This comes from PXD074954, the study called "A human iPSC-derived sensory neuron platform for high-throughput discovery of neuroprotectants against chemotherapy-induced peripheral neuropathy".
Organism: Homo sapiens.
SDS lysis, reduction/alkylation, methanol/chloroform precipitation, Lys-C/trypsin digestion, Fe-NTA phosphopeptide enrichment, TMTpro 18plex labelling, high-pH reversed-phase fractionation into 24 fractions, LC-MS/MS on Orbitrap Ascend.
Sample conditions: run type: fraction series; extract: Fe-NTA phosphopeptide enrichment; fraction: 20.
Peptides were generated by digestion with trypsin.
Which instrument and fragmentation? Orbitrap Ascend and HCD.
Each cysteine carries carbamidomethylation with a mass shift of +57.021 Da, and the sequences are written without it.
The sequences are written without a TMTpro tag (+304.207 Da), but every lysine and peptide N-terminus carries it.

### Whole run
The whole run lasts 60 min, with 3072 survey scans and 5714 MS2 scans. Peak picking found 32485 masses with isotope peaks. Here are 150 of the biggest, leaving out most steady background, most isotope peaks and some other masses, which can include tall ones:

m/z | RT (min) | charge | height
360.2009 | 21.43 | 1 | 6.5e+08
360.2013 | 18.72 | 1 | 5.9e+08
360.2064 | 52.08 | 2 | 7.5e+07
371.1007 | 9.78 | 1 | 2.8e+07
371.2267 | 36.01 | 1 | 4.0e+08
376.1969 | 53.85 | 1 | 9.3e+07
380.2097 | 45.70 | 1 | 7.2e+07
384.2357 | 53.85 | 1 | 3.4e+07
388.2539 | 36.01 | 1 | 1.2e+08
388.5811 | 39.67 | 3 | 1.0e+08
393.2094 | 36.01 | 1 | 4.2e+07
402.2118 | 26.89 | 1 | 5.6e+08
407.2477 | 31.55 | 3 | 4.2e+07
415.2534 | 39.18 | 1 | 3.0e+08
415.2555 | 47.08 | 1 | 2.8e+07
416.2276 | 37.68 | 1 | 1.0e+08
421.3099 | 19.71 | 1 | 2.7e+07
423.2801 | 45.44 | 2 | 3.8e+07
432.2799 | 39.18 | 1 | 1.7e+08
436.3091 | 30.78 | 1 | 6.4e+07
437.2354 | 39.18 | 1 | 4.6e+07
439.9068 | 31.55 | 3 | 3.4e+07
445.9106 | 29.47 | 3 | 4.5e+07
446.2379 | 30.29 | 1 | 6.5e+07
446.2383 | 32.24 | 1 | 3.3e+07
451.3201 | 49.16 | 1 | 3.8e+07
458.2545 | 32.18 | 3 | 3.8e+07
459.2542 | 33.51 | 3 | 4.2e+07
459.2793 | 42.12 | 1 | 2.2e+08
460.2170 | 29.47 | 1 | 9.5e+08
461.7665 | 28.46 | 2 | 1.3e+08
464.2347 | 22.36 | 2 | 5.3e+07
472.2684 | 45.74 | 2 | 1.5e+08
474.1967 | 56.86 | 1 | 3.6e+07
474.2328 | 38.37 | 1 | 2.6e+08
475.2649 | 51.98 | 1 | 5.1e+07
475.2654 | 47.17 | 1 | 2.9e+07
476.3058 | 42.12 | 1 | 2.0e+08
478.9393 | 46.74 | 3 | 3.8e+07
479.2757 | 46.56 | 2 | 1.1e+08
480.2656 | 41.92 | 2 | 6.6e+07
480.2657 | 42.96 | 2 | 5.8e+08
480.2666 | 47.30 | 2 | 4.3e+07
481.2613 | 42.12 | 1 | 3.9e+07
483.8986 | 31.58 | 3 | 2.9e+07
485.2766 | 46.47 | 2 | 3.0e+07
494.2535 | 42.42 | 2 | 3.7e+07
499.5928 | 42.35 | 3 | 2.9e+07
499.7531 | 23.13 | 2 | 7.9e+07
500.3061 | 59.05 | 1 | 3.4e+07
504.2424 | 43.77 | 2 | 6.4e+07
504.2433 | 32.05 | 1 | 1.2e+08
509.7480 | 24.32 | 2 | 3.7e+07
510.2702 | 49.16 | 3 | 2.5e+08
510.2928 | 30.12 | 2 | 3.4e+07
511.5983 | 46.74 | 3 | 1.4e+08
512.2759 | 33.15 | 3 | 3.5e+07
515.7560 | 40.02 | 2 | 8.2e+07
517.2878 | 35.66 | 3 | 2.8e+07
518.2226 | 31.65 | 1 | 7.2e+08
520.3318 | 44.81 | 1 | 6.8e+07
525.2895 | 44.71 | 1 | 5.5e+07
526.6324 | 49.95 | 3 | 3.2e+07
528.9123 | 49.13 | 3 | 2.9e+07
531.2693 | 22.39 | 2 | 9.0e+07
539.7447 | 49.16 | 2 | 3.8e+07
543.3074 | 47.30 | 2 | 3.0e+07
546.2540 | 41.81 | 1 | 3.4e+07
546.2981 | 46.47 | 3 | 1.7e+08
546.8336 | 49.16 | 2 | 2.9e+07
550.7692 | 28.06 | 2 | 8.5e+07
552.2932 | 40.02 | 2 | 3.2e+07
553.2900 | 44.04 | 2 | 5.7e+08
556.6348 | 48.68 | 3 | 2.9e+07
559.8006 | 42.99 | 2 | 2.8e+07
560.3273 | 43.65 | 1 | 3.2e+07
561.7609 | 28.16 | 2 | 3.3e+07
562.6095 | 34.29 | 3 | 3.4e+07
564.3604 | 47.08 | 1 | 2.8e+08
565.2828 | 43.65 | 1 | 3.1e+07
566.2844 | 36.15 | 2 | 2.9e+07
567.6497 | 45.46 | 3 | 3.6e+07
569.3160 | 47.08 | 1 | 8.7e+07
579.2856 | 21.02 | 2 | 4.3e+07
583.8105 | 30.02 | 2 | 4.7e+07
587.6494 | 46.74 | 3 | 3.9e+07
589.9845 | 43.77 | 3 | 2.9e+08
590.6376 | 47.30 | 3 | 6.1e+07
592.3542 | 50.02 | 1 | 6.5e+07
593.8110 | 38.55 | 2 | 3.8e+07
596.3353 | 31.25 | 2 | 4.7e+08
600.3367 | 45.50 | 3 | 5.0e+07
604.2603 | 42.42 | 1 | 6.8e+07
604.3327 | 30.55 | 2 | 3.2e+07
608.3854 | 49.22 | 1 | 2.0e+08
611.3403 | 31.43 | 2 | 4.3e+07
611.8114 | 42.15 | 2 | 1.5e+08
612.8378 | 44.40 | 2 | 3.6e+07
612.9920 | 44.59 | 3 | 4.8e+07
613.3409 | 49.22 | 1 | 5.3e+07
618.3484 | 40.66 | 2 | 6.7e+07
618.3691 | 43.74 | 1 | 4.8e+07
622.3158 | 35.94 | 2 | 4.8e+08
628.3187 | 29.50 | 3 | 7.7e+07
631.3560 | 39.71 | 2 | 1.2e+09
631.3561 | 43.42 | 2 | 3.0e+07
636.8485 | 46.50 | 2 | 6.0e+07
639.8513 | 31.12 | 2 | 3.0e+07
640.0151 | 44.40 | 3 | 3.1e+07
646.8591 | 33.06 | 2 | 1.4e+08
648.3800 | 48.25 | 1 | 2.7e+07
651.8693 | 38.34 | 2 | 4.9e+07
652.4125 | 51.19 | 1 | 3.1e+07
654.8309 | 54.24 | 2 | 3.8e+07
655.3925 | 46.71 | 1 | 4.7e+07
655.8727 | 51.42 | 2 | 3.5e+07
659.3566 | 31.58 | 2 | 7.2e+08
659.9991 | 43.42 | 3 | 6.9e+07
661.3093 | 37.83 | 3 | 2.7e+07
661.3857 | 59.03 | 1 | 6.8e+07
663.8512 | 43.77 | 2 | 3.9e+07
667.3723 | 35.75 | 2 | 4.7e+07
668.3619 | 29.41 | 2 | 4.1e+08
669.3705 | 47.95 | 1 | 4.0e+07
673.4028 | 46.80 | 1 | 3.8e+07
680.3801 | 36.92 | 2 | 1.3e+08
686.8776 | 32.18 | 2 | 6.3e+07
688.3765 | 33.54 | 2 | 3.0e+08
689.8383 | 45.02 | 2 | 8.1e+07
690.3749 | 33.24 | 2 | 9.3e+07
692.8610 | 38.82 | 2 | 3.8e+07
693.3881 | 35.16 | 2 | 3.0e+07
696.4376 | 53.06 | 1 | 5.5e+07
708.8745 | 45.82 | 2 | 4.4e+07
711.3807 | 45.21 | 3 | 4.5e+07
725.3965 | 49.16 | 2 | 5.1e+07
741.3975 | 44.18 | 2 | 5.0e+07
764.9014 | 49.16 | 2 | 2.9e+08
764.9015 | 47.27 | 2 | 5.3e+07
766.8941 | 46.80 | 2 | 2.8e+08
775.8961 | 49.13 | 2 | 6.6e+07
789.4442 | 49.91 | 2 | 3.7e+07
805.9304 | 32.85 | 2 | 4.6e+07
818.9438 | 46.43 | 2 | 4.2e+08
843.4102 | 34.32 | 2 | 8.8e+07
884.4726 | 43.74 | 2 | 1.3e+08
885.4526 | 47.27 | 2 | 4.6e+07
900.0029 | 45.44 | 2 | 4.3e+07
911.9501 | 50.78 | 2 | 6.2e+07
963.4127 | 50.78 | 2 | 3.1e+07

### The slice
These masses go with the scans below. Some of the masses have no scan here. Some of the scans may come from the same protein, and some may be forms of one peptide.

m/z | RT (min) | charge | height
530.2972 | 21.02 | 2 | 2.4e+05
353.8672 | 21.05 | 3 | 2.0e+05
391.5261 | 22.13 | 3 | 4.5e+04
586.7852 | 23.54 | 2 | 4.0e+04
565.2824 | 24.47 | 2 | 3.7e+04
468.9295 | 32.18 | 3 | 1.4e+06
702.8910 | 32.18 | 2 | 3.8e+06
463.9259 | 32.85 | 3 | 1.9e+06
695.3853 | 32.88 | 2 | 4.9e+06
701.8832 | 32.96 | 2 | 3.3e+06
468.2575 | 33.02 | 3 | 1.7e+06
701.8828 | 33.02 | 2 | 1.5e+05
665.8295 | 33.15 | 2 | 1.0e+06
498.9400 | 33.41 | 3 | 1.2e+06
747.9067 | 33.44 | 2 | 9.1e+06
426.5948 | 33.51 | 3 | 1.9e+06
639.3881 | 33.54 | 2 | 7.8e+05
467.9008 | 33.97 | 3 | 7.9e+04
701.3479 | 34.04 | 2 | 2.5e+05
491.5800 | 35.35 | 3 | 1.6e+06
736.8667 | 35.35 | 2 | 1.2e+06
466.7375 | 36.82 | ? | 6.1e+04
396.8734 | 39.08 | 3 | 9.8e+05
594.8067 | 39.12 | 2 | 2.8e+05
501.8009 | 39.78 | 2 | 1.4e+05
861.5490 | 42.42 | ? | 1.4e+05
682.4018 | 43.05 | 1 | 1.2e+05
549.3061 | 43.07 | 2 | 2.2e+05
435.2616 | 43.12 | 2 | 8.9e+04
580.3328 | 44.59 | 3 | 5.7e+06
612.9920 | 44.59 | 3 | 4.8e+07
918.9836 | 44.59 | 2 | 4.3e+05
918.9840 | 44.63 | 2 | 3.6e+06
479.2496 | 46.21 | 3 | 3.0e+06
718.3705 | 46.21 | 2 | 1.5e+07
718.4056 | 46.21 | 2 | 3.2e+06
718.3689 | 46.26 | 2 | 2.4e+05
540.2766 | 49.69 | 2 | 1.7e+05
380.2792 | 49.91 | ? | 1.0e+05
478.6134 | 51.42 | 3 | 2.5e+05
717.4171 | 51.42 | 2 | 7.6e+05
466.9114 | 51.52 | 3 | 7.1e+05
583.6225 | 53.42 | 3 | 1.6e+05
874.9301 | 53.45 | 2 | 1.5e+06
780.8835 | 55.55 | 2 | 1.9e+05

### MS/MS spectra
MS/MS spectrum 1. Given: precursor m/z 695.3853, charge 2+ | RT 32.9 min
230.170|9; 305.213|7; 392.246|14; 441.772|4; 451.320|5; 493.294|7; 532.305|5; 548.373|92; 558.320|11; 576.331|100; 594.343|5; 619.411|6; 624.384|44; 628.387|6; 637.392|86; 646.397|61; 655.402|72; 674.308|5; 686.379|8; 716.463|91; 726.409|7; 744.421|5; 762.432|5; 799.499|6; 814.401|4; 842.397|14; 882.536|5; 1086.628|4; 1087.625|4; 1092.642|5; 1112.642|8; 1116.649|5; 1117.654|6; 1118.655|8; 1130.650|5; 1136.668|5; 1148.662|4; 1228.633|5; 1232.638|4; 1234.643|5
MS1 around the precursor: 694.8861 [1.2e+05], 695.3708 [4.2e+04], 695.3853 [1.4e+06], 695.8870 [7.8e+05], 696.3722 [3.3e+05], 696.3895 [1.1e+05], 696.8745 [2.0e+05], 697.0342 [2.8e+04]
Proposed peptides: {"STT[+79.9663]PAPK": "almost certain, 98%"}
Identified fragments:
- whole tag, 305.213
- b1, 392.246
- y1, 451.320
- b2, 493.294
- y2, 548.373
- b3-98, 576.331
- y3, 619.411
- precursor-98^2, 646.397
- b3, 674.308
- precursor-18^2, 686.379
- y4, 716.463
- b5-98, 744.421
- y5-98, 799.499
- a5, 814.401
- b5, 842.397

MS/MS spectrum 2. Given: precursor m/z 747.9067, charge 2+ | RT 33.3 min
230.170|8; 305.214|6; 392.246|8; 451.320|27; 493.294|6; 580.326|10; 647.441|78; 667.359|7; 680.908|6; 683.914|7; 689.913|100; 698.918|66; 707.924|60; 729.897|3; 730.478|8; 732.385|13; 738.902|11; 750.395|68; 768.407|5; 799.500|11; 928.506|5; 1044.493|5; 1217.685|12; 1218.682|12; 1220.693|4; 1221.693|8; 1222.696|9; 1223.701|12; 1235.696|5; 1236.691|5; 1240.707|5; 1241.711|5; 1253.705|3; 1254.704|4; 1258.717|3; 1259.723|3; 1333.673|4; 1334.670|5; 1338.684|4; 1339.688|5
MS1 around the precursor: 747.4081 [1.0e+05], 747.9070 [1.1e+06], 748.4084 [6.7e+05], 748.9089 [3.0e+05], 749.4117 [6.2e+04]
Proposed peptides: {"STSST[+79.9663]PVK": "almost certain, 98%"}
Identified fragments:
- whole tag, 305.214
- b1, 392.246
- y1, 451.320
- b2, 493.294
- b3, 580.326
- y3, 647.441
- b4, 667.359
- precursor-98^2, 698.918
- y4-98, 730.478
- precursor-18^2, 738.902
- b5-98, 750.395
- b7, 1044.493

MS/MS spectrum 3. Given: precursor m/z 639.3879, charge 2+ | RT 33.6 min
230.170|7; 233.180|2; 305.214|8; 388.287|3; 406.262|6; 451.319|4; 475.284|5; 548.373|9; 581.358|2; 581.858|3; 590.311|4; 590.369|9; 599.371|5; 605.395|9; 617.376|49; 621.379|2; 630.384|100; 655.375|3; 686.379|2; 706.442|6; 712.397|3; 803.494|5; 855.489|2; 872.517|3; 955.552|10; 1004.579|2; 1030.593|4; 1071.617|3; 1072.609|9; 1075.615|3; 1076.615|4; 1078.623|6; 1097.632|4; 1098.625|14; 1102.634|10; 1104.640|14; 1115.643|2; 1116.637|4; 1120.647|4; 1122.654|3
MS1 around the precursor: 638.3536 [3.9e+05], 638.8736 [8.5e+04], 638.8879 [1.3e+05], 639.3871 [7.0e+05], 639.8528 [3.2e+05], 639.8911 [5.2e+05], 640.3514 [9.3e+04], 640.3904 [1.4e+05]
Proposed peptides: {"TS[-18.0106]PTGPK": "highly likely, 90%"}
Identified fragments:
- whole tag, 305.214
- b1, 406.262
- y1, 451.319
- b2, 475.284
- y2, 548.373
- y3, 605.395
- precursor-18^2, 630.384
- b4-18, 655.375
- y4, 706.442
- b5-18, 712.397
- y5, 803.494
- y6-17, 855.489
- y6, 872.517

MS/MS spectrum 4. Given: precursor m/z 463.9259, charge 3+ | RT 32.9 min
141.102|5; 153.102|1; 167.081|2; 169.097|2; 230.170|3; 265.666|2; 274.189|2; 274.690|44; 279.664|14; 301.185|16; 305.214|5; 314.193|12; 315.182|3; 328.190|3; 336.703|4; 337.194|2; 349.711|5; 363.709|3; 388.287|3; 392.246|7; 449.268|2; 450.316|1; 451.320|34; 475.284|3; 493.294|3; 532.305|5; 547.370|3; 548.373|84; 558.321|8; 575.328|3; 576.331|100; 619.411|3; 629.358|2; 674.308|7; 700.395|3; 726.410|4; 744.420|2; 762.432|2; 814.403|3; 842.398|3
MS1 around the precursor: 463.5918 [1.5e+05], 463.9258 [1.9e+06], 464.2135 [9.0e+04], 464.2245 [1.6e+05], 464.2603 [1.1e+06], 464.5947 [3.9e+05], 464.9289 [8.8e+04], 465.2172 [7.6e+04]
Same neutral mass as scan 1, at another charge and at about the same time. The peaks in common include scan 1's b1, b2, b3, b5, y1, y2 and y3.
Proposed peptides: {"STT[+79.9663]PAPK": "highly likely, 95%"}
Identified fragments:
- internal PA-28, 141.102
- internal PA, 169.097
- y2^2, 274.690
- whole tag, 305.214
- b1, 392.246
- y1, 451.320
- b2-18, 475.284
- b2, 493.294
- y2, 548.373
- b3-98, 576.331
- y3, 619.411
- b3, 674.308
- b5-98, 744.420
- a5, 814.403
- b5, 842.398

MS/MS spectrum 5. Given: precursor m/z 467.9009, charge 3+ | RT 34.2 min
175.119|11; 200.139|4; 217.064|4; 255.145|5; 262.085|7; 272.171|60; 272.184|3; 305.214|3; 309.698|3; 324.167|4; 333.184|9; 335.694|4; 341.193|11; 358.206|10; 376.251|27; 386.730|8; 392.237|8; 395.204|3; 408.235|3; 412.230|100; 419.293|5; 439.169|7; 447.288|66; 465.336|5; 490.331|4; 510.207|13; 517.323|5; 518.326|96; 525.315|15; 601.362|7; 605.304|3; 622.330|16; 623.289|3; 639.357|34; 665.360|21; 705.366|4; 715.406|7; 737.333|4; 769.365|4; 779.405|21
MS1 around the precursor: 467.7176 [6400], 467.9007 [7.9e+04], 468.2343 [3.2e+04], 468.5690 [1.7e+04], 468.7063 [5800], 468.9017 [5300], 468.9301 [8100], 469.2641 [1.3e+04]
Proposed peptides: {"AAAM[+15.9949]NLAS[+79.9663]PR": "almost certain, 99%"}
Identified fragments:
- y1, 175.119
- y2-17, 255.145
- internal M[+15.9949]N, 262.085
- y2, 272.171
- whole tag, 305.214
- y3-98, 341.193
- b1, 376.251
- y4-98, 412.230
- a2, 419.293
- y3, 439.169
- b2, 447.288
- a3, 490.331
- y4, 510.207
- b3, 518.326
- y5-98, 525.315
- b4-64, 601.362
- y5, 623.289
- y6-98, 639.357
- b4, 665.360
- b5-64, 715.406
- y6, 737.333
- b5, 779.405

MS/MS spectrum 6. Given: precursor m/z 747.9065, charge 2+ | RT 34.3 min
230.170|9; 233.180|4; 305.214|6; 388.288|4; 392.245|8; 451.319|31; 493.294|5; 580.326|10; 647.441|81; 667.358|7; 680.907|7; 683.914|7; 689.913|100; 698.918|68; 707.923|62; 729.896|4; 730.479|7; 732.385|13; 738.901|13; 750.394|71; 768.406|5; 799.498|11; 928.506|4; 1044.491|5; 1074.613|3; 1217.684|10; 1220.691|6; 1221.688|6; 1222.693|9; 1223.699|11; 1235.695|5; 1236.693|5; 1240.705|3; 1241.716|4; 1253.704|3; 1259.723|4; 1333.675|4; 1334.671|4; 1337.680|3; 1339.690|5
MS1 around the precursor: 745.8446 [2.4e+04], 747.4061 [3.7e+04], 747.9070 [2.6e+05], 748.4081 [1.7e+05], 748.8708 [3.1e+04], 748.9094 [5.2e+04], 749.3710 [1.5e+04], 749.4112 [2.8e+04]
Same precursor as scan 2. Shared peaks include scan 2's b1, b2, b3, b4, b7, y1 and y3.
Proposed peptides: {"STSST[+79.9663]PVK": "almost certain, 98%"}
Identified fragments:
- whole tag, 305.214
- b1, 392.245
- y1, 451.319
- b2, 493.294
- b3, 580.326
- y3, 647.441
- b4, 667.358
- precursor-98^2, 698.918
- y4-98, 730.479
- precursor-18^2, 738.901
- b5-98, 750.394
- b7, 1044.491

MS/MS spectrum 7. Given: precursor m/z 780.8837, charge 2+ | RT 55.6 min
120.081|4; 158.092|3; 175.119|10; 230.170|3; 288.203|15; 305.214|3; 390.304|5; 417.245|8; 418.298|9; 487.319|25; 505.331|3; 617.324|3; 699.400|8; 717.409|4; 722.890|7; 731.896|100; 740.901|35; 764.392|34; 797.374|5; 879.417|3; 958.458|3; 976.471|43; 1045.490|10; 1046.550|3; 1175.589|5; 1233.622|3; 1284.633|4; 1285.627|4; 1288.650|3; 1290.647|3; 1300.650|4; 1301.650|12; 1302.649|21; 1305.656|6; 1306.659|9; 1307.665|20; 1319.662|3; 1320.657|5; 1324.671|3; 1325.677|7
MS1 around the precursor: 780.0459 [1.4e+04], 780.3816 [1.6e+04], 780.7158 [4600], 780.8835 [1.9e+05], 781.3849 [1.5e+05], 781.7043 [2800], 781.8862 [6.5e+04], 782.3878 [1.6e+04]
Proposed peptides: {"LS[+79.9663]PDFAEELR": "almost certain, 99%"}
Identified fragments:
- F immonium, 120.081
- y1-17, 158.092
- y1, 175.119
- y2, 288.203
- whole tag, 305.214
- a1, 390.304
- y3, 417.245
- b1, 418.298
- b2-98, 487.319
- y5, 617.324
- b4-98, 699.400
- precursor-98^2, 731.896
- y6, 764.392
- b4, 797.374
- y7, 879.417
- y8-18, 958.458
- y8, 976.471
- y9-98, 1045.490
- b7-98, 1046.550
- b8-98, 1175.589

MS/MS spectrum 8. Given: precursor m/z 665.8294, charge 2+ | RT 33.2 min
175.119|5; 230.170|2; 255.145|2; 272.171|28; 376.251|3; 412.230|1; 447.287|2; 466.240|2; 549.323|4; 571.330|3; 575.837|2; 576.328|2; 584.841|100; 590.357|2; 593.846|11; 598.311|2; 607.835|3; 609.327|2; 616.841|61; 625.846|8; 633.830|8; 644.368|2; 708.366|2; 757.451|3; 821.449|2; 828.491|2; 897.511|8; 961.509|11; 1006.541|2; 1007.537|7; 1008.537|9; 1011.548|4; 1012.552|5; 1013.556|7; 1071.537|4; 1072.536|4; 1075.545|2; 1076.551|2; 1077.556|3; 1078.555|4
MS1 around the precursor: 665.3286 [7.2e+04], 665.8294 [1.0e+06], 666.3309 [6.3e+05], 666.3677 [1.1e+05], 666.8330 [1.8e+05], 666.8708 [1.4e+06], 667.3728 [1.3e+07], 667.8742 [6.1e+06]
Compared with scan 5, this peptide measures about 71.04 Da lighter. The peaks in common include scan 5's b1, b2, y1 and y2. Shifted by that mass: scan 5's b5 to 708.366 (b4 here).
Proposed peptides: {"AAM[+15.9949]NLAS[+79.9663]PR": "almost certain, 99%"}
Identified fragments:
- y1, 175.119
- y2-17, 255.145
- y2, 272.171
- b1, 376.251
- y4-98, 412.230
- b2, 447.287
- precursor-98^2, 616.841
- precursor-64^2, 633.830
- b4-64, 644.368
- b4, 708.366
- b5-64, 757.451
- b5, 821.449
- b6-64, 828.491
- b7-98, 961.509

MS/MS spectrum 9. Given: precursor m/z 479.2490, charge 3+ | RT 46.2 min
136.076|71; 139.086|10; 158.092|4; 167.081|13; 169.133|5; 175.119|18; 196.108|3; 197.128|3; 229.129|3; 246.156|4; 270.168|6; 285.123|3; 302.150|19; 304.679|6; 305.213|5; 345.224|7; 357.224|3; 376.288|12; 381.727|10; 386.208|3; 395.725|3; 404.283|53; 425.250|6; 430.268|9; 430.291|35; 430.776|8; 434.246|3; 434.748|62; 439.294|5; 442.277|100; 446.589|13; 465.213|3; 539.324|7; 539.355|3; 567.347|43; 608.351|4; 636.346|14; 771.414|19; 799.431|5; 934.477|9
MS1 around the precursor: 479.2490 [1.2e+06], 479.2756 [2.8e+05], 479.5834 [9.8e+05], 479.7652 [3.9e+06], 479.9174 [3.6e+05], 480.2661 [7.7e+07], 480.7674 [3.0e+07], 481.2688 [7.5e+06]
Proposed peptides: {"VYYS[+79.9663]PPVAR": "almost certain, 99%"}
Identified fragments:
- Y immonium, 136.076
- y1-17, 158.092
- internal PV-28, 169.133
- y1, 175.119
- internal PV, 197.128
- y2-17, 229.129
- y2, 246.156
- y5^2, 270.168
- y6-98^2, 304.679
- whole tag, 305.213
- y3, 345.224
- a1, 376.288
- y7-98^2, 386.208
- b1, 404.283
- y4-17, 425.250
- y4, 442.277
- precursor-98^3, 446.589
- y5, 539.324
- a2, 539.355
- b2, 567.347
- y6-98, 608.351
- y7-98, 771.414
- b4-98, 799.431
- y8-98, 934.477

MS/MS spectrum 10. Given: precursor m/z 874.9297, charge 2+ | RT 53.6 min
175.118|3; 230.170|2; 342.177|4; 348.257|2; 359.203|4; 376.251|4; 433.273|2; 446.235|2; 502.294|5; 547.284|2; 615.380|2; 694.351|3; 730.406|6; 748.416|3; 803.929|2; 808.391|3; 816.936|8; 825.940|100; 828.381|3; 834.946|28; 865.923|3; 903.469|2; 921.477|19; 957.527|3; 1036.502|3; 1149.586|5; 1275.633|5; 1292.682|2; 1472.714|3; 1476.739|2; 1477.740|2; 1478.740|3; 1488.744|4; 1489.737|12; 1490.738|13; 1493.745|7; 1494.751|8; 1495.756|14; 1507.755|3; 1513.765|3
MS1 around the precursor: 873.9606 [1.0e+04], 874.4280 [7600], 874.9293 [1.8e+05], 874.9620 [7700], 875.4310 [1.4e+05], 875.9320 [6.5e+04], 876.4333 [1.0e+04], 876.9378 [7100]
Proposed peptides: {"AGS[+79.9663]LDLNFTSPSR": "almost certain, 99%"}
Identified fragments:
- y1, 175.118
- y3-17, 342.177
- a1, 348.257
- y3, 359.203
- b1, 376.251
- b2, 433.273
- y4, 446.235
- b3-98, 502.294
- y5, 547.284
- b4-98, 615.380
- y6, 694.351
- b5-98, 730.406
- y7, 808.391
- precursor-98^2, 825.940
- b5, 828.381
- precursor-18^2, 865.923
- y8-18, 903.469
- y8, 921.477
- b7-98, 957.527
- y9, 1036.502
- y10, 1149.586
- y12-98, 1275.633
- b10-98, 1292.682

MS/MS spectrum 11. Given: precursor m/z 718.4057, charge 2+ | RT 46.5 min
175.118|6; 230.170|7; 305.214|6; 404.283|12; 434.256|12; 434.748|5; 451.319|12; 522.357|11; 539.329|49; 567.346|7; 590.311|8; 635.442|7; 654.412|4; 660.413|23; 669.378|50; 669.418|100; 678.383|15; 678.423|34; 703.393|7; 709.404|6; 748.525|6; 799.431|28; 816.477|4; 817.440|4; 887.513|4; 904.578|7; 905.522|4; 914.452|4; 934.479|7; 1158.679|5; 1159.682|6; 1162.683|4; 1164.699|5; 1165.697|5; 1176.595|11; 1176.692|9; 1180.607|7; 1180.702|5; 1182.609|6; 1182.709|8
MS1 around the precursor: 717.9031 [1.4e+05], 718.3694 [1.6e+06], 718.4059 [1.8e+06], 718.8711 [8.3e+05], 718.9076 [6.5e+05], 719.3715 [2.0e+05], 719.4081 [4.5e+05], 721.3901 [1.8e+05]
Proposed peptides: {"ESS[+79.9663]ILAK": "less likely, 35%", "ESS[+79.9663]LLAK": "less likely, 35%", "ES[+79.9663]SILAK": "less likely, 30%"}
Identified fragments for the first candidate:
- whole tag, 305.214
- b1, 434.256
- y1, 451.319
- y2, 522.357
- b3-98, 590.311
- y3, 635.442
- precursor-98^2, 669.418
- b4-98, 703.393
- precursor-18^2, 709.404
- y4, 748.525
- b5-98, 816.477
- b6-98, 887.513
- y6-98, 904.578
- b5, 914.452

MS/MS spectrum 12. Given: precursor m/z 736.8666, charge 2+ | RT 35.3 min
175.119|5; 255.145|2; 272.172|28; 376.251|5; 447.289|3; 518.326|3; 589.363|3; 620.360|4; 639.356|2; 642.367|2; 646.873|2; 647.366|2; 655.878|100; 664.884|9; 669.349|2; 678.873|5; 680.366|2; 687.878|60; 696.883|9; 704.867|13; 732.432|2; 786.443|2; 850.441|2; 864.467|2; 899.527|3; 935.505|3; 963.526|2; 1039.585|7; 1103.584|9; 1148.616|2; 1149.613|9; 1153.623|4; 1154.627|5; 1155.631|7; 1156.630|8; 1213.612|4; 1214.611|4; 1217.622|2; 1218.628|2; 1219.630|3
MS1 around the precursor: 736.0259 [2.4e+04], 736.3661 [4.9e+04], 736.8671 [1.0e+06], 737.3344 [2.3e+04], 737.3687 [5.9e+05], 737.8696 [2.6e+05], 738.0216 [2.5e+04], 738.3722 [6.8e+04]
Relative to scan 5, the neutral mass is about 71.04 Da heavier. The peaks in common include scan 5's b1, b2, b3, y1 and y2. Moved by the same mass: that scan's b5 to 850.441 (b6 here).
Proposed peptides: {"AAAAM[+15.9949]NLAS[+79.9663]PR": "almost certain, 99%"}
Identified fragments:
- y1, 175.119
- y2-17, 255.145
- y2, 272.172
- b1, 376.251
- b2, 447.289
- b3, 518.326
- b4, 589.363
- y6-98, 639.356
- precursor-98^2, 687.878
- precursor-64^2, 704.867
- b6-64, 786.443
- b6, 850.441
- b7-64, 899.527
- b7, 963.526
- b9-98, 1103.584

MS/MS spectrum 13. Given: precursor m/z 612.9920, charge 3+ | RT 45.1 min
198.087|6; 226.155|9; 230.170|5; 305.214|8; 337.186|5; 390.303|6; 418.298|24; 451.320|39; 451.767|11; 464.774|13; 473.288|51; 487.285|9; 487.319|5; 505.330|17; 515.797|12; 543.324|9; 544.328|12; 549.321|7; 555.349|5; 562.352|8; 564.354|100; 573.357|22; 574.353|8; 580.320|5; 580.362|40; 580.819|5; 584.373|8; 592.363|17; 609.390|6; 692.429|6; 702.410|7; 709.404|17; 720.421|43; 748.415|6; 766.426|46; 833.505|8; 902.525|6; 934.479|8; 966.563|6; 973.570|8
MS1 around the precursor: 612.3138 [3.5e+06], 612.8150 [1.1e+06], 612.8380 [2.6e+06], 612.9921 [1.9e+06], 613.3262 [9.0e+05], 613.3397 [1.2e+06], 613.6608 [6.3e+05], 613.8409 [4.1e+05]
Proposed peptides: {"LSSQIS[+79.9663]AGEEK": "almost certain, 99%"}
Identified fragments:
- whole tag, 305.214
- a1, 390.303
- b1, 418.298
- y1, 451.320
- b2-18, 487.319
- b2, 505.330
- y2-18, 562.352
- b3-18, 574.353
- y2, 580.362
- b3, 592.363
- a4, 692.429
- b4-18, 702.410
- y3, 709.404
- b4, 720.421
- y4-18, 748.415
- y4, 766.426
- b5, 833.505
- b6-98, 902.525
- b7-98, 973.570

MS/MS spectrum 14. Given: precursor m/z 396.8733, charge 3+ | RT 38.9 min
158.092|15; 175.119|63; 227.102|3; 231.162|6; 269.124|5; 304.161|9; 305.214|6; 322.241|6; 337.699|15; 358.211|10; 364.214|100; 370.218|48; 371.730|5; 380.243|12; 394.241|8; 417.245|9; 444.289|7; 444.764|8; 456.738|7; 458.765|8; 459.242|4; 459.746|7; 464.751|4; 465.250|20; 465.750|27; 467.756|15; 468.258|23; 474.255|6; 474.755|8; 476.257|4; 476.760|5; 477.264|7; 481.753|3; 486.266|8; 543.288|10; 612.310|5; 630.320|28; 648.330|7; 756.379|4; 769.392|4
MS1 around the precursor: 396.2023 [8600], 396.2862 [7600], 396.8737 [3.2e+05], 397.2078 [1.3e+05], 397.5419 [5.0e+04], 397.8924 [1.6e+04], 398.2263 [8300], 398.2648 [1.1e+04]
Proposed peptides: {"RSGS[+79.9663]LER": "highly likely, 95%"}
Identified fragments:
- y1-17, 158.092
- y1, 175.119
- b1^2, 231.162
- y2, 304.161
- whole tag, 305.214
- b4-98^2, 337.699
- precursor-98^3, 364.214
- b5-98^2, 394.241
- y3, 417.245
- b6-98^2, 458.765
- y4-98, 486.266
- y5-98, 543.288
- y6-98, 630.320

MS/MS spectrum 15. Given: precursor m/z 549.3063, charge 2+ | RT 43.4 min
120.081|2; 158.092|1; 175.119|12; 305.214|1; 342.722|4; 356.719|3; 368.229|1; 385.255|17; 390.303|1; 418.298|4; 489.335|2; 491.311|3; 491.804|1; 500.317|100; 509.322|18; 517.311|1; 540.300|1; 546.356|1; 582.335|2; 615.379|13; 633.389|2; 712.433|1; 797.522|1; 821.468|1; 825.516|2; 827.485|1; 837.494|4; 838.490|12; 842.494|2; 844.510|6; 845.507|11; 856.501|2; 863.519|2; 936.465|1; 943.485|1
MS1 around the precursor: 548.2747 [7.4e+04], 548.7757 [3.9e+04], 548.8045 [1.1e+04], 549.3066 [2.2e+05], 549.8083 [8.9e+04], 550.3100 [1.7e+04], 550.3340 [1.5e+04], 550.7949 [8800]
Proposed peptides: {"LAGS[+79.9663]PIR": "almost certain, 99%"}
Identified fragments:
- y1-17, 158.092
- y1, 175.119
- whole tag, 305.214
- y3-17, 368.229
- y3, 385.255
- a1, 390.303
- b1, 418.298
- b2, 489.335
- precursor-98^2, 500.317
- precursor-18^2, 540.300
- b3, 546.356
- y6-98, 582.335
- b4-98, 615.379
- b5-98, 712.433
- b6-98, 825.516

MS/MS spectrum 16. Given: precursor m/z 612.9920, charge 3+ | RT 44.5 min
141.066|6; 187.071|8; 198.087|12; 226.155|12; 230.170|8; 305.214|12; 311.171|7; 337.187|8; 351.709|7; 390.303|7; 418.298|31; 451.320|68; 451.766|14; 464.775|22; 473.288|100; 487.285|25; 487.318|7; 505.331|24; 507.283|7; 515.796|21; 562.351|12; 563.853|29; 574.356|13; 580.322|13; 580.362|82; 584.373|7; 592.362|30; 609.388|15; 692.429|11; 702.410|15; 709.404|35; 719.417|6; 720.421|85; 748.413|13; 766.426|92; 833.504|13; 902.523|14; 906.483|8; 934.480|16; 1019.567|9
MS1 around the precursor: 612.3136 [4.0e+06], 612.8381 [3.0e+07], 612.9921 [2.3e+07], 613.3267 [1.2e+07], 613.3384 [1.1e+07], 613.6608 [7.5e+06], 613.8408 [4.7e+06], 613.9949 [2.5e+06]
The same precursor as scan 13. Recurring here: scan 13's b2, b3, b4, b5, y1, y2, y3 and y4.
Proposed peptides: {"LSSQIS[+79.9663]AGEEK": "almost certain, 99%"}
Identified fragments:
- internal GE, 187.071
- whole tag, 305.214
- a1, 390.303
- b1, 418.298
- y1, 451.320
- b2-18, 487.318
- b2, 505.331
- y2-18, 562.351
- b3-18, 574.356
- y2, 580.362
- b3, 592.362
- a4, 692.429
- b4-18, 702.410
- y3, 709.404
- b4, 720.421
- y4-18, 748.413
- y4, 766.426
- b5, 833.504
- b6-98, 902.523
- y6-98, 906.483
- y7-98, 1019.567

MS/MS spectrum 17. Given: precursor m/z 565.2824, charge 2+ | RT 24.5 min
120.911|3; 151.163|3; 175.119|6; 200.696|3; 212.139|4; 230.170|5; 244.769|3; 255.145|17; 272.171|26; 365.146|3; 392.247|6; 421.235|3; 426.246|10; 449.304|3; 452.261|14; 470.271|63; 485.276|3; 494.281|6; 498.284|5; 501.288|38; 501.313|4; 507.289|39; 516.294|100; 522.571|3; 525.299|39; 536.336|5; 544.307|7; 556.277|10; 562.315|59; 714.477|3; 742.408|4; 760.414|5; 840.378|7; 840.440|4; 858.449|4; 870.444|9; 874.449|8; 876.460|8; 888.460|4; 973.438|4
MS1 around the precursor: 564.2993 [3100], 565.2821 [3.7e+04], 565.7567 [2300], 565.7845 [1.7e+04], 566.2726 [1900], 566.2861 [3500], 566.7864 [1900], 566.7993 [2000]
Proposed peptides: {"SST[+79.9663]PTPR": "more likely than not, 80%", "SS[+79.9663]TPTPR": "less likely, 15%"}
Identified fragments for the first candidate:
- y1, 175.119
- y2-17, 255.145
- y2, 272.171
- b1, 392.247
- y4-18, 452.261
- y4, 470.271
- precursor-98^2, 516.294
- precursor-18^2, 556.277
- b3-98, 562.315
- b5-98, 760.414
- b5-18, 840.378

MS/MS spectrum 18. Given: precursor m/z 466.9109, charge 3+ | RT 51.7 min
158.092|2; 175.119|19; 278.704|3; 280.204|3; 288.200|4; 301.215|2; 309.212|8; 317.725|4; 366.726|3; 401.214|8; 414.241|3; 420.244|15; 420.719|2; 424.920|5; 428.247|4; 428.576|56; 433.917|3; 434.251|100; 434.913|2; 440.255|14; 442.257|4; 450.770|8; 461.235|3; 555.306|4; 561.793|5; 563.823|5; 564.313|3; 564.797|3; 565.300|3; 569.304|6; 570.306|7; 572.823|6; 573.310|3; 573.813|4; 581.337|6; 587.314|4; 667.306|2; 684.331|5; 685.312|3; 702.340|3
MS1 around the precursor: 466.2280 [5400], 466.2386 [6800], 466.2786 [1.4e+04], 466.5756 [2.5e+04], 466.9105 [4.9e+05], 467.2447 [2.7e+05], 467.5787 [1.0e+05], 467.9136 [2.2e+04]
Proposed peptides: {"RRDVS[+79.9663]PER": "almost certain, 99%"}
Identified fragments:
- y1-17, 158.092
- y1, 175.119
- b2^2, 309.212
- b3^2, 366.726
- y3, 401.214
- y7-98^2, 420.719
- precursor-98^3, 434.251
- b5-98^2, 450.770
- precursor-17^3, 461.235
- b7-98^2, 563.823
- y5-98, 569.304
- y6-98, 684.331

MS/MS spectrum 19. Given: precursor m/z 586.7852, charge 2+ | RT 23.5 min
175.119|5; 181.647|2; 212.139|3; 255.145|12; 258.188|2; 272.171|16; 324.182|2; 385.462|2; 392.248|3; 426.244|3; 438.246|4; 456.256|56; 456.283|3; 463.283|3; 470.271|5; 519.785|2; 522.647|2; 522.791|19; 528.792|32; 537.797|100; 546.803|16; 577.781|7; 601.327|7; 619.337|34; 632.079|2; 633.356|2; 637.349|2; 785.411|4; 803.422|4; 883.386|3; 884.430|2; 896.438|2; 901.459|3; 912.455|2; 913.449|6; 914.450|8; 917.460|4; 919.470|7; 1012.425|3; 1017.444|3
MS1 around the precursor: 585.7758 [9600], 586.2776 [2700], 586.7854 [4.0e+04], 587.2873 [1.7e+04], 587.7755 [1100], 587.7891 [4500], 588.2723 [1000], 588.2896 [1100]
Proposed peptides: {"SASS[+79.9663]PSPR": "more likely than not, 75%", "SASSPS[+79.9663]PR": "less likely, 15%"}
Identified fragments for the first candidate:
- y1, 175.119
- y2-17, 255.145
- y2, 272.171
- b1, 392.248
- y4-18, 438.246
- y4, 456.256
- b2, 463.283
- precursor-98^2, 537.797
- precursor-18^2, 577.781
- b4-98, 619.337
- b6-98, 803.422
- b6-18, 883.386

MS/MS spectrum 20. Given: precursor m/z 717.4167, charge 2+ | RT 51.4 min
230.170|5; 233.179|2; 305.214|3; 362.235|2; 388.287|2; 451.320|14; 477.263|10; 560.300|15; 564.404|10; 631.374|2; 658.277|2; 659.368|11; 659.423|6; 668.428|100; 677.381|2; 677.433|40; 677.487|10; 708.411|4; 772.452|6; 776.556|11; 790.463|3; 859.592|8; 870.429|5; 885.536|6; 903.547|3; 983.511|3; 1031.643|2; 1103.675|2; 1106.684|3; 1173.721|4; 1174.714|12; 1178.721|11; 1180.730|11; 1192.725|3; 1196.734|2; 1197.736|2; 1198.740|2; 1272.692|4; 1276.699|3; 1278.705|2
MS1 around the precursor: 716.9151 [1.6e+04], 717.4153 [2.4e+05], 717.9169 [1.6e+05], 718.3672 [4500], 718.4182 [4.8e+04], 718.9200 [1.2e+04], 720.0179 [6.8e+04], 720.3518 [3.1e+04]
Proposed peptides: {"GDT[+79.9663]VLLK": "almost certain, 99%"}
Identified fragments:
- whole tag, 305.214
- b1, 362.235
- y1, 451.320
- b2, 477.263
- b3-98, 560.300
- y2, 564.404
- b3, 658.277
- b4-98, 659.368
- precursor-98^2, 668.428
- y3, 677.487
- precursor-18^2, 708.411
- b5-98, 772.452
- y4, 776.556
- y5-98, 859.592
- b5, 870.429
- b6-98, 885.536
- b6, 983.511

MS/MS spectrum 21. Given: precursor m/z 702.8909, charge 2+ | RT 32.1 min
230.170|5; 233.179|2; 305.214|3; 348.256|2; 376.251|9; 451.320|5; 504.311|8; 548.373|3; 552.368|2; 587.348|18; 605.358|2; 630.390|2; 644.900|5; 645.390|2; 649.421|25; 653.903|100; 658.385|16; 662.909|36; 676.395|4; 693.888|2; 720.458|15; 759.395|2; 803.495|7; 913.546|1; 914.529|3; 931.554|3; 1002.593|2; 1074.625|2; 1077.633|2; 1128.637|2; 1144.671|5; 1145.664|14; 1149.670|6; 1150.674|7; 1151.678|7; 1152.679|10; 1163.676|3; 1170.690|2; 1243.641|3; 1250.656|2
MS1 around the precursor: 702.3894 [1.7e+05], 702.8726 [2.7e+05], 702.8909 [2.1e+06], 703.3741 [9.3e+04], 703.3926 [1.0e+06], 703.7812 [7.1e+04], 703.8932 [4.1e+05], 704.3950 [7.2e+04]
Proposed peptides: {"AQT[+79.9663]APTK": "almost certain, 99%"}
Identified fragments:
- whole tag, 305.214
- a1, 348.256
- b1, 376.251
- y1, 451.320
- b2, 504.311
- y2, 552.368
- b3-98, 587.348
- y3, 649.421
- precursor-98^2, 653.903
- b4-98, 658.385
- precursor-18^2, 693.888
- y4, 720.458
- y5-98, 803.495
- y6-98, 931.554

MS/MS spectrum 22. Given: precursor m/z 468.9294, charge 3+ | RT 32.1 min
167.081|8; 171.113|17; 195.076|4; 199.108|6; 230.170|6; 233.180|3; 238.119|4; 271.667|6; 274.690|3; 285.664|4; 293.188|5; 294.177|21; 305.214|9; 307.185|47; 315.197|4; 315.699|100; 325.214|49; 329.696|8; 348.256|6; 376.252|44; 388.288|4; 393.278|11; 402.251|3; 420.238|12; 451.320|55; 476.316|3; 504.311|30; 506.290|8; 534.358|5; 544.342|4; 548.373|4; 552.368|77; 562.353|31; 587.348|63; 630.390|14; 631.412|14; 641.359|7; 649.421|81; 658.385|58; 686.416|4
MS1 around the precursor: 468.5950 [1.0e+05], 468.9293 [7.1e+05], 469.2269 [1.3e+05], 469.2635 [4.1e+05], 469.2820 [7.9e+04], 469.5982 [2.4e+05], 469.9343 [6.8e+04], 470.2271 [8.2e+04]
The same neutral mass as scan 21, at another charge and at about the same time. The peaks in common include scan 21's b1, b2, y1, y2 and y3.
Proposed peptides: {"AQT[+79.9663]APTK": "almost certain, 99%"}
Identified fragments:
- internal PT-28, 171.113
- internal PT, 199.108
- whole tag, 305.214
- y3^2, 325.214
- a1, 348.256
- b1, 376.252
- y5-98^2, 402.251
- y1, 451.320
- a2, 476.316
- b2, 504.311
- y2-18, 534.358
- y2, 552.368
- b3-98, 587.348
- y3-18, 631.412
- y3, 649.421
- b4-98, 658.385

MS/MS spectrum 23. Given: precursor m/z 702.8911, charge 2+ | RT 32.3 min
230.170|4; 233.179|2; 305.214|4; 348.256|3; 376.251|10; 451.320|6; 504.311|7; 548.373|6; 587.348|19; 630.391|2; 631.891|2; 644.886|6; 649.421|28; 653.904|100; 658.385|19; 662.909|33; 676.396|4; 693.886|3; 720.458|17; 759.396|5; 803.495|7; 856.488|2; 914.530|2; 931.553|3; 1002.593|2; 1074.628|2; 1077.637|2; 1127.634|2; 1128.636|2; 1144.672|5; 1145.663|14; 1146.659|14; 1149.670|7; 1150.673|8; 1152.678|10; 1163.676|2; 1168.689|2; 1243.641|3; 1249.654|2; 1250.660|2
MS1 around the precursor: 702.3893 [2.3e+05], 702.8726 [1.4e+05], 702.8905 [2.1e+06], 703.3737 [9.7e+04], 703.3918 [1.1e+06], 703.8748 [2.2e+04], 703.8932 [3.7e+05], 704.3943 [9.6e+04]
The same precursor as scan 21 and at about the same time. Shared peaks include that scan's b1, b2, y1, y3 and y4.
Proposed peptides: {"AQT[+79.9663]APTK": "almost certain, 98%"}
Identified fragments:
- whole tag, 305.214
- a1, 348.256
- b1, 376.251
- y1, 451.320
- b2, 504.311
- b3-98, 587.348
- y3, 649.421
- precursor-98^2, 653.904
- b4-98, 658.385
- precursor-18^2, 693.886
- y4, 720.458
- y5-98, 803.495
- b6-98, 856.488
- y6-98, 931.553

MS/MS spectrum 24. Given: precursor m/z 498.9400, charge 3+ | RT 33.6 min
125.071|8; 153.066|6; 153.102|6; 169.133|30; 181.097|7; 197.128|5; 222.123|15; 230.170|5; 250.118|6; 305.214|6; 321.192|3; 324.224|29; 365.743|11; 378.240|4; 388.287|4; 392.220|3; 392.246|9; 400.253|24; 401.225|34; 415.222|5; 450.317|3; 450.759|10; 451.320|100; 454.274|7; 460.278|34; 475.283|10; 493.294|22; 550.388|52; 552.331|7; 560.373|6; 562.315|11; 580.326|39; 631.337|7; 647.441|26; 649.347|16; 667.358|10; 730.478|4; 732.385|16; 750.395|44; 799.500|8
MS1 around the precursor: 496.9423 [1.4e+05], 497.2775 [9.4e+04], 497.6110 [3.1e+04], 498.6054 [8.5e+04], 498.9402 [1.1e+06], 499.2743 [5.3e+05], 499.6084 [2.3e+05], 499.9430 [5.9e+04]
The same neutral mass as scan 6, at another charge. Shared peaks include that scan's b1, b2, b3, b4, y1 and y3.
Proposed peptides: {"STSST[+79.9663]PVK": "almost certain, 98%"}
Identified fragments:
- internal PV-28, 169.133
- internal PV, 197.128
- whole tag, 305.214
- y3^2, 324.224
- y4-98^2, 365.743
- b1, 392.246
- y1, 451.320
- b2-18, 475.283
- b2, 493.294
- y2, 550.388
- a3, 552.331
- b3-18, 562.315
- b3, 580.326
- y3, 647.441
- b4-18, 649.347
- b4, 667.358
- y4-98, 730.478
- b5-98, 750.395

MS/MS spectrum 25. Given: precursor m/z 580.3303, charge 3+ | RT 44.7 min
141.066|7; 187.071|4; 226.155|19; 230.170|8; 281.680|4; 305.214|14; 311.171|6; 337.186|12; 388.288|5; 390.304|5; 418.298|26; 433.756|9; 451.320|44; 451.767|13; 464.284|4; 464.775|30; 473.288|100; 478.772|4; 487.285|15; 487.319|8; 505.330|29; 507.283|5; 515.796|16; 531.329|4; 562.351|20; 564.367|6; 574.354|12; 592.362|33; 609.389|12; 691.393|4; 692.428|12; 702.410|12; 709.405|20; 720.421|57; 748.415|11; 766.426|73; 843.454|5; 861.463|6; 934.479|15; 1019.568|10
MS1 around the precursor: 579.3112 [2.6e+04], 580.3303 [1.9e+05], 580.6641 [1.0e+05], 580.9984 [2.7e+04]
Against scan 13, this peptide measures about 97.99 Da lighter. Recurring here: scan 13's b1, b2, b3, b4, y1, y3 and y4.
Proposed peptides: {"LSSQIS[-18.0106]AGEEK": "highly likely, 85%"}
Identified fragments:
- internal S[-18.0106]A, 141.066
- internal GE, 187.071
- y2-18^2, 281.680
- whole tag, 305.214
- internal QIS[-18.0106], 311.171
- a1, 390.304
- b1, 418.298
- y1, 451.320
- b2-18, 487.319
- b2, 505.330
- y2-18, 562.351
- a3, 564.367
- b3-18, 574.354
- b3, 592.362
- y3-18, 691.393
- a4, 692.428
- b4-18, 702.410
- y3, 709.405
- b4, 720.421
- y4-18, 748.415
- y4, 766.426
- y7, 1019.568

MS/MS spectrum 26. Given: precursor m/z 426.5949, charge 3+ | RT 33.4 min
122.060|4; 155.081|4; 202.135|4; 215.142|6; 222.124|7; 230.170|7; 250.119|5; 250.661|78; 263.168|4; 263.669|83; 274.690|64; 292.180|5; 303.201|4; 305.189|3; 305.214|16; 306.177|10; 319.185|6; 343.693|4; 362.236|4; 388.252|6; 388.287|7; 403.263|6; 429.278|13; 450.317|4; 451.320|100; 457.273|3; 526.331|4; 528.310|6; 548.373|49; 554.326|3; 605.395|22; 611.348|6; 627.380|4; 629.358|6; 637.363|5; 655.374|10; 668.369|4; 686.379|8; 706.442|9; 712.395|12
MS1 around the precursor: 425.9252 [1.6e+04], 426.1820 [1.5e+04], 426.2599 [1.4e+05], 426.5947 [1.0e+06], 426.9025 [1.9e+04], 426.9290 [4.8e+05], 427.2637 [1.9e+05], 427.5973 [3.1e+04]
The same neutral mass as scan 3, at another charge and at about the same time. A modification may sit on another residue here, which would move the fragments between the two sites. Shared peaks include scan 3's y1, y2, y3 and y4.
Proposed peptides: {"T[-18.0106]SPTGPK": "about even, 60%", "TS[-18.0106]PTGPK": "less likely, 30%"}
Identified fragments for the first candidate:
- internal GP, 155.081
- y2^2, 274.690
- y3^2, 303.201
- whole tag, 305.214
- b1, 388.252
- y1, 451.320
- b2-18, 457.273
- y2, 548.373
- b3-18, 554.326
- y3, 605.395
- b4-18, 655.374
- y4, 706.442
- b5-18, 712.395

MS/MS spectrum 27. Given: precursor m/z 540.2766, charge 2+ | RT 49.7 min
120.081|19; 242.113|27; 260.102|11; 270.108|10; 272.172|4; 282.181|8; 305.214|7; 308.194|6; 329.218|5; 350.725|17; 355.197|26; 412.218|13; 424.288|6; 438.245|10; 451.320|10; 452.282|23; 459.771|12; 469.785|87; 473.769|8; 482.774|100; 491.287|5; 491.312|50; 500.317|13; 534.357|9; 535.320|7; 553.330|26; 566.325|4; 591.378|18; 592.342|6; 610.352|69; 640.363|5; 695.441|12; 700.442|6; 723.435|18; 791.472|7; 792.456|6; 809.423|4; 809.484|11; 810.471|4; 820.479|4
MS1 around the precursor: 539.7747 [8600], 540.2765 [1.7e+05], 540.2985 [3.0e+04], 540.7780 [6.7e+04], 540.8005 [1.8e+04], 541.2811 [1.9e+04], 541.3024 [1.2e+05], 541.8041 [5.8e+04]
Proposed peptides: no reliable match

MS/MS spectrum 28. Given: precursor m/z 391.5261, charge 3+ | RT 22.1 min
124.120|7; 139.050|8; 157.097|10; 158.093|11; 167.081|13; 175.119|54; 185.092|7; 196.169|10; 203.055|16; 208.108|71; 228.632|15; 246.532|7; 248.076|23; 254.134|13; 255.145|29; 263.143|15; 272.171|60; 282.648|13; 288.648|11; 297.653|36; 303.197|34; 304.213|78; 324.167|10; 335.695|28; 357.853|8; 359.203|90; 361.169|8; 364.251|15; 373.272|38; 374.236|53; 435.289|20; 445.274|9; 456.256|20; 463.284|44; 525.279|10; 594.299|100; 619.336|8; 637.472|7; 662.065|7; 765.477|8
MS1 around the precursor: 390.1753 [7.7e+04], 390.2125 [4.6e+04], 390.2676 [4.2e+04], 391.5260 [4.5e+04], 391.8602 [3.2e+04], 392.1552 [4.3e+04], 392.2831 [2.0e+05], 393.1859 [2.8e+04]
Proposed peptides: {"SASS[+79.9663]PSPR": "highly likely, 95%"}
Identified fragments:
- y1-17, 158.093
- y1, 175.119
- y4^2, 228.632
- y2-17, 255.145
- y5-98^2, 263.143
- y2, 272.171
- y3, 359.203
- a1, 364.251
- a2, 435.289
- b2-18, 445.274
- y4, 456.256
- b2, 463.284
- y5-98, 525.279
- b4-98, 619.336

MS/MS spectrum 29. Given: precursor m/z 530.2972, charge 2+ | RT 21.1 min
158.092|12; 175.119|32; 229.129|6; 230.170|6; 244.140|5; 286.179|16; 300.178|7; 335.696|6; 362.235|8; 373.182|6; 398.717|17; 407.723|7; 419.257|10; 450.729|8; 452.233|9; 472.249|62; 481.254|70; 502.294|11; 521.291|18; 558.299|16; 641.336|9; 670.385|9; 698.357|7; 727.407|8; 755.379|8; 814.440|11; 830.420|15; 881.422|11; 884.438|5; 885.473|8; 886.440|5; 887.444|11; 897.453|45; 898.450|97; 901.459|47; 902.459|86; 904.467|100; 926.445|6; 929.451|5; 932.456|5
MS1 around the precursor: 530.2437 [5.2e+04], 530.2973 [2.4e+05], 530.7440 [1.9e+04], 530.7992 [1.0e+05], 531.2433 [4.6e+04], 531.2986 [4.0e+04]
Proposed peptides: {"HDLGSAR": "highly likely, 90%"}
Identified fragments:
- y1-17, 158.092
- y1, 175.119
- y2-17, 229.129
- y4-17, 373.182
- b5-18^2, 398.717
- b5^2, 407.723
- precursor-18^2, 521.291
- b3, 670.385
- b4, 727.407
- b5, 814.440
- b6, 885.473

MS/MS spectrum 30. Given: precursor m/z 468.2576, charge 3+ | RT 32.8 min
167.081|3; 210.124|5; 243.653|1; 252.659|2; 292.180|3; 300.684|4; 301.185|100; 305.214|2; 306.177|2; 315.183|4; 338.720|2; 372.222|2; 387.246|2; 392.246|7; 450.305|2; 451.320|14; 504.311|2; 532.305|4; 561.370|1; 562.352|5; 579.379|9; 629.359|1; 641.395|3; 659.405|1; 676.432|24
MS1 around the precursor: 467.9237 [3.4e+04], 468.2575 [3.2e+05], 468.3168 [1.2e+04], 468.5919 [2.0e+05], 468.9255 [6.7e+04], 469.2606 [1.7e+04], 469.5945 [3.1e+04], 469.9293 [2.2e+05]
Proposed peptides: {"SAS[+79.9663]PPQK": "almost certain, 99%"}
Identified fragments:
- whole tag, 305.214
- y3^2, 338.720
- y4^2, 387.246
- b1, 392.246
- y1, 451.320
- b3-98, 532.305
- y2-18, 561.370
- y2-17, 562.352
- y2, 579.379
- b4-98, 629.359
- y3-17, 659.405
- y3, 676.432

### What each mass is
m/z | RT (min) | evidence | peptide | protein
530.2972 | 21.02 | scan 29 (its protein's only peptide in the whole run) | HDLGSAR | SDHD (rests on one peptide)
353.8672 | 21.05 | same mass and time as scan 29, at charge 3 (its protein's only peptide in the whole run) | HDLGSAR | SDHD (rests on one peptide)
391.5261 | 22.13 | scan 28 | SASS[+79.9663]PSPR | TRIP12
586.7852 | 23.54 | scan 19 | SASS[+79.9663]PSPR (site uncertain) | TRIP12
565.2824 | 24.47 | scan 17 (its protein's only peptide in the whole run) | SST[+79.9663]PTPR (site uncertain) | TLE1 (rests on one peptide)
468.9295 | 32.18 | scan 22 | AQT[+79.9663]APTK | TRIP12
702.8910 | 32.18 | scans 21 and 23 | AQT[+79.9663]APTK | TRIP12
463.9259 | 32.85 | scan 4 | STT[+79.9663]PAPK | SRRM2
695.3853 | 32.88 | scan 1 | STT[+79.9663]PAPK | SRRM2
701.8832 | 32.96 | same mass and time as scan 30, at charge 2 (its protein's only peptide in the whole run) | SAS[+79.9663]PPQK | ELL (rests on one peptide)
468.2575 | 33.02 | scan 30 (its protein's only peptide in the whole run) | SAS[+79.9663]PPQK | ELL (rests on one peptide)
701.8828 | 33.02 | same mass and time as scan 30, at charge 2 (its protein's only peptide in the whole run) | SAS[+79.9663]PPQK | ELL (rests on one peptide)
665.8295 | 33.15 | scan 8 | AAM[+15.9949]NLAS[+79.9663]PR | SRRM2
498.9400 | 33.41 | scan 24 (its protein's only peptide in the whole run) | STSST[+79.9663]PVK | KAT14 (rests on one peptide)
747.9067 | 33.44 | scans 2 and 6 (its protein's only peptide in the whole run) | STSST[+79.9663]PVK | KAT14 (rests on one peptide)
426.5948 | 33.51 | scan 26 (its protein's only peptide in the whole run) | T[-18.0106]SPTGPK (site uncertain) | MAPRE3 (rests on one peptide)
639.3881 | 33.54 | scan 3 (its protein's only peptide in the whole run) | TS[-18.0106]PTGPK | MAPRE3 (rests on one peptide)
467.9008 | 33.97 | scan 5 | AAAM[+15.9949]NLAS[+79.9663]PR | SRRM2
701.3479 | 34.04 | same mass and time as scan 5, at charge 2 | AAAM[+15.9949]NLAS[+79.9663]PR | SRRM2
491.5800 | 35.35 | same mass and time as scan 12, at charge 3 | AAAAM[+15.9949]NLAS[+79.9663]PR | SRRM2
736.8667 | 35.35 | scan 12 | AAAAM[+15.9949]NLAS[+79.9663]PR | SRRM2
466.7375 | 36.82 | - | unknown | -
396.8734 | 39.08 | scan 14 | RSGS[+79.9663]LER | MTCL2 (or a close relative)
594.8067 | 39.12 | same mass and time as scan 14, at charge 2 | RSGS[+79.9663]LER | MTCL2 (or a close relative)
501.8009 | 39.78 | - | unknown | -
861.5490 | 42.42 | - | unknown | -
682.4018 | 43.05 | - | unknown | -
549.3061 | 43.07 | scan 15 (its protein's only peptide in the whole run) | LAGS[+79.9663]PIR | MADD (rests on one peptide)
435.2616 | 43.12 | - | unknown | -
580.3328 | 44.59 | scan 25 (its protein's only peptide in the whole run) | LSSQIS[-18.0106]AGEEK | MTDH (rests on one peptide)
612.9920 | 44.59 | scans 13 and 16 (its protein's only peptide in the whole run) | LSSQIS[+79.9663]AGEEK | MTDH (rests on one peptide)
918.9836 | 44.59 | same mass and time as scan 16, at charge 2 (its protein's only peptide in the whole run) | LSSQIS[+79.9663]AGEEK | MTDH (rests on one peptide)
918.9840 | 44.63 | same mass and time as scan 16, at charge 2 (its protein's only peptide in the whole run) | LSSQIS[+79.9663]AGEEK | MTDH (rests on one peptide)
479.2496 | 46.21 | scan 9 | VYYS[+79.9663]PPVAR | MTCL2
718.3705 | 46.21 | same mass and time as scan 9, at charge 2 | VYYS[+79.9663]PPVAR | MTCL2
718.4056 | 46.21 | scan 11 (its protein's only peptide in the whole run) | ESS[+79.9663]ILAK (site uncertain) | AP2A1 (or a close relative) (rests on one peptide)
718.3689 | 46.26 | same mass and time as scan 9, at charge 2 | VYYS[+79.9663]PPVAR | MTCL2
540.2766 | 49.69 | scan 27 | unknown | -
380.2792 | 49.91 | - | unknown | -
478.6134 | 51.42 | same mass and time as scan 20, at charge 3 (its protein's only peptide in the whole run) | GDT[+79.9663]VLLK | VCP (or a close relative) (rests on one peptide)
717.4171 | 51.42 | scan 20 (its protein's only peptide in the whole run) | GDT[+79.9663]VLLK | VCP (or a close relative) (rests on one peptide)
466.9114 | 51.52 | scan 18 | RRDVS[+79.9663]PER | MAGI1
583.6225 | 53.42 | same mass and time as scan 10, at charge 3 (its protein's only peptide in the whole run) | AGS[+79.9663]LDLNFTSPSR | SH3RF3 (rests on one peptide)
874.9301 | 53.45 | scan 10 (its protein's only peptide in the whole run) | AGS[+79.9663]LDLNFTSPSR | SH3RF3 (rests on one peptide)
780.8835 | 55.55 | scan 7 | LS[+79.9663]PDFAEELR | a variant or close relative of SCRIB

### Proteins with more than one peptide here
- Scans 1, 4, 5, 8 and 12: 4 peptides of Serine/arginine repetitive matrix protein 2 (SRRM2, Q9UQ35). These scans cover residues 250-256 and 2264-2274 of its 2752 residues.
- Scans 9 and 14: 2 peptides of Microtubule cross-linking factor 2 (MTCL2, O94964). These scans cover residues 1252-1260 and 1357-1363 of its 1661 residues. 1 of the peptides could also come from a close relative.
- Scans 19, 21, 22, 23 and 28: 2 peptides of E3 ubiquitin-protein ligase TRIP12 (TRIP12, Q14669). These scans cover residues 236-243 and 1419-1425 of its 1992 residues.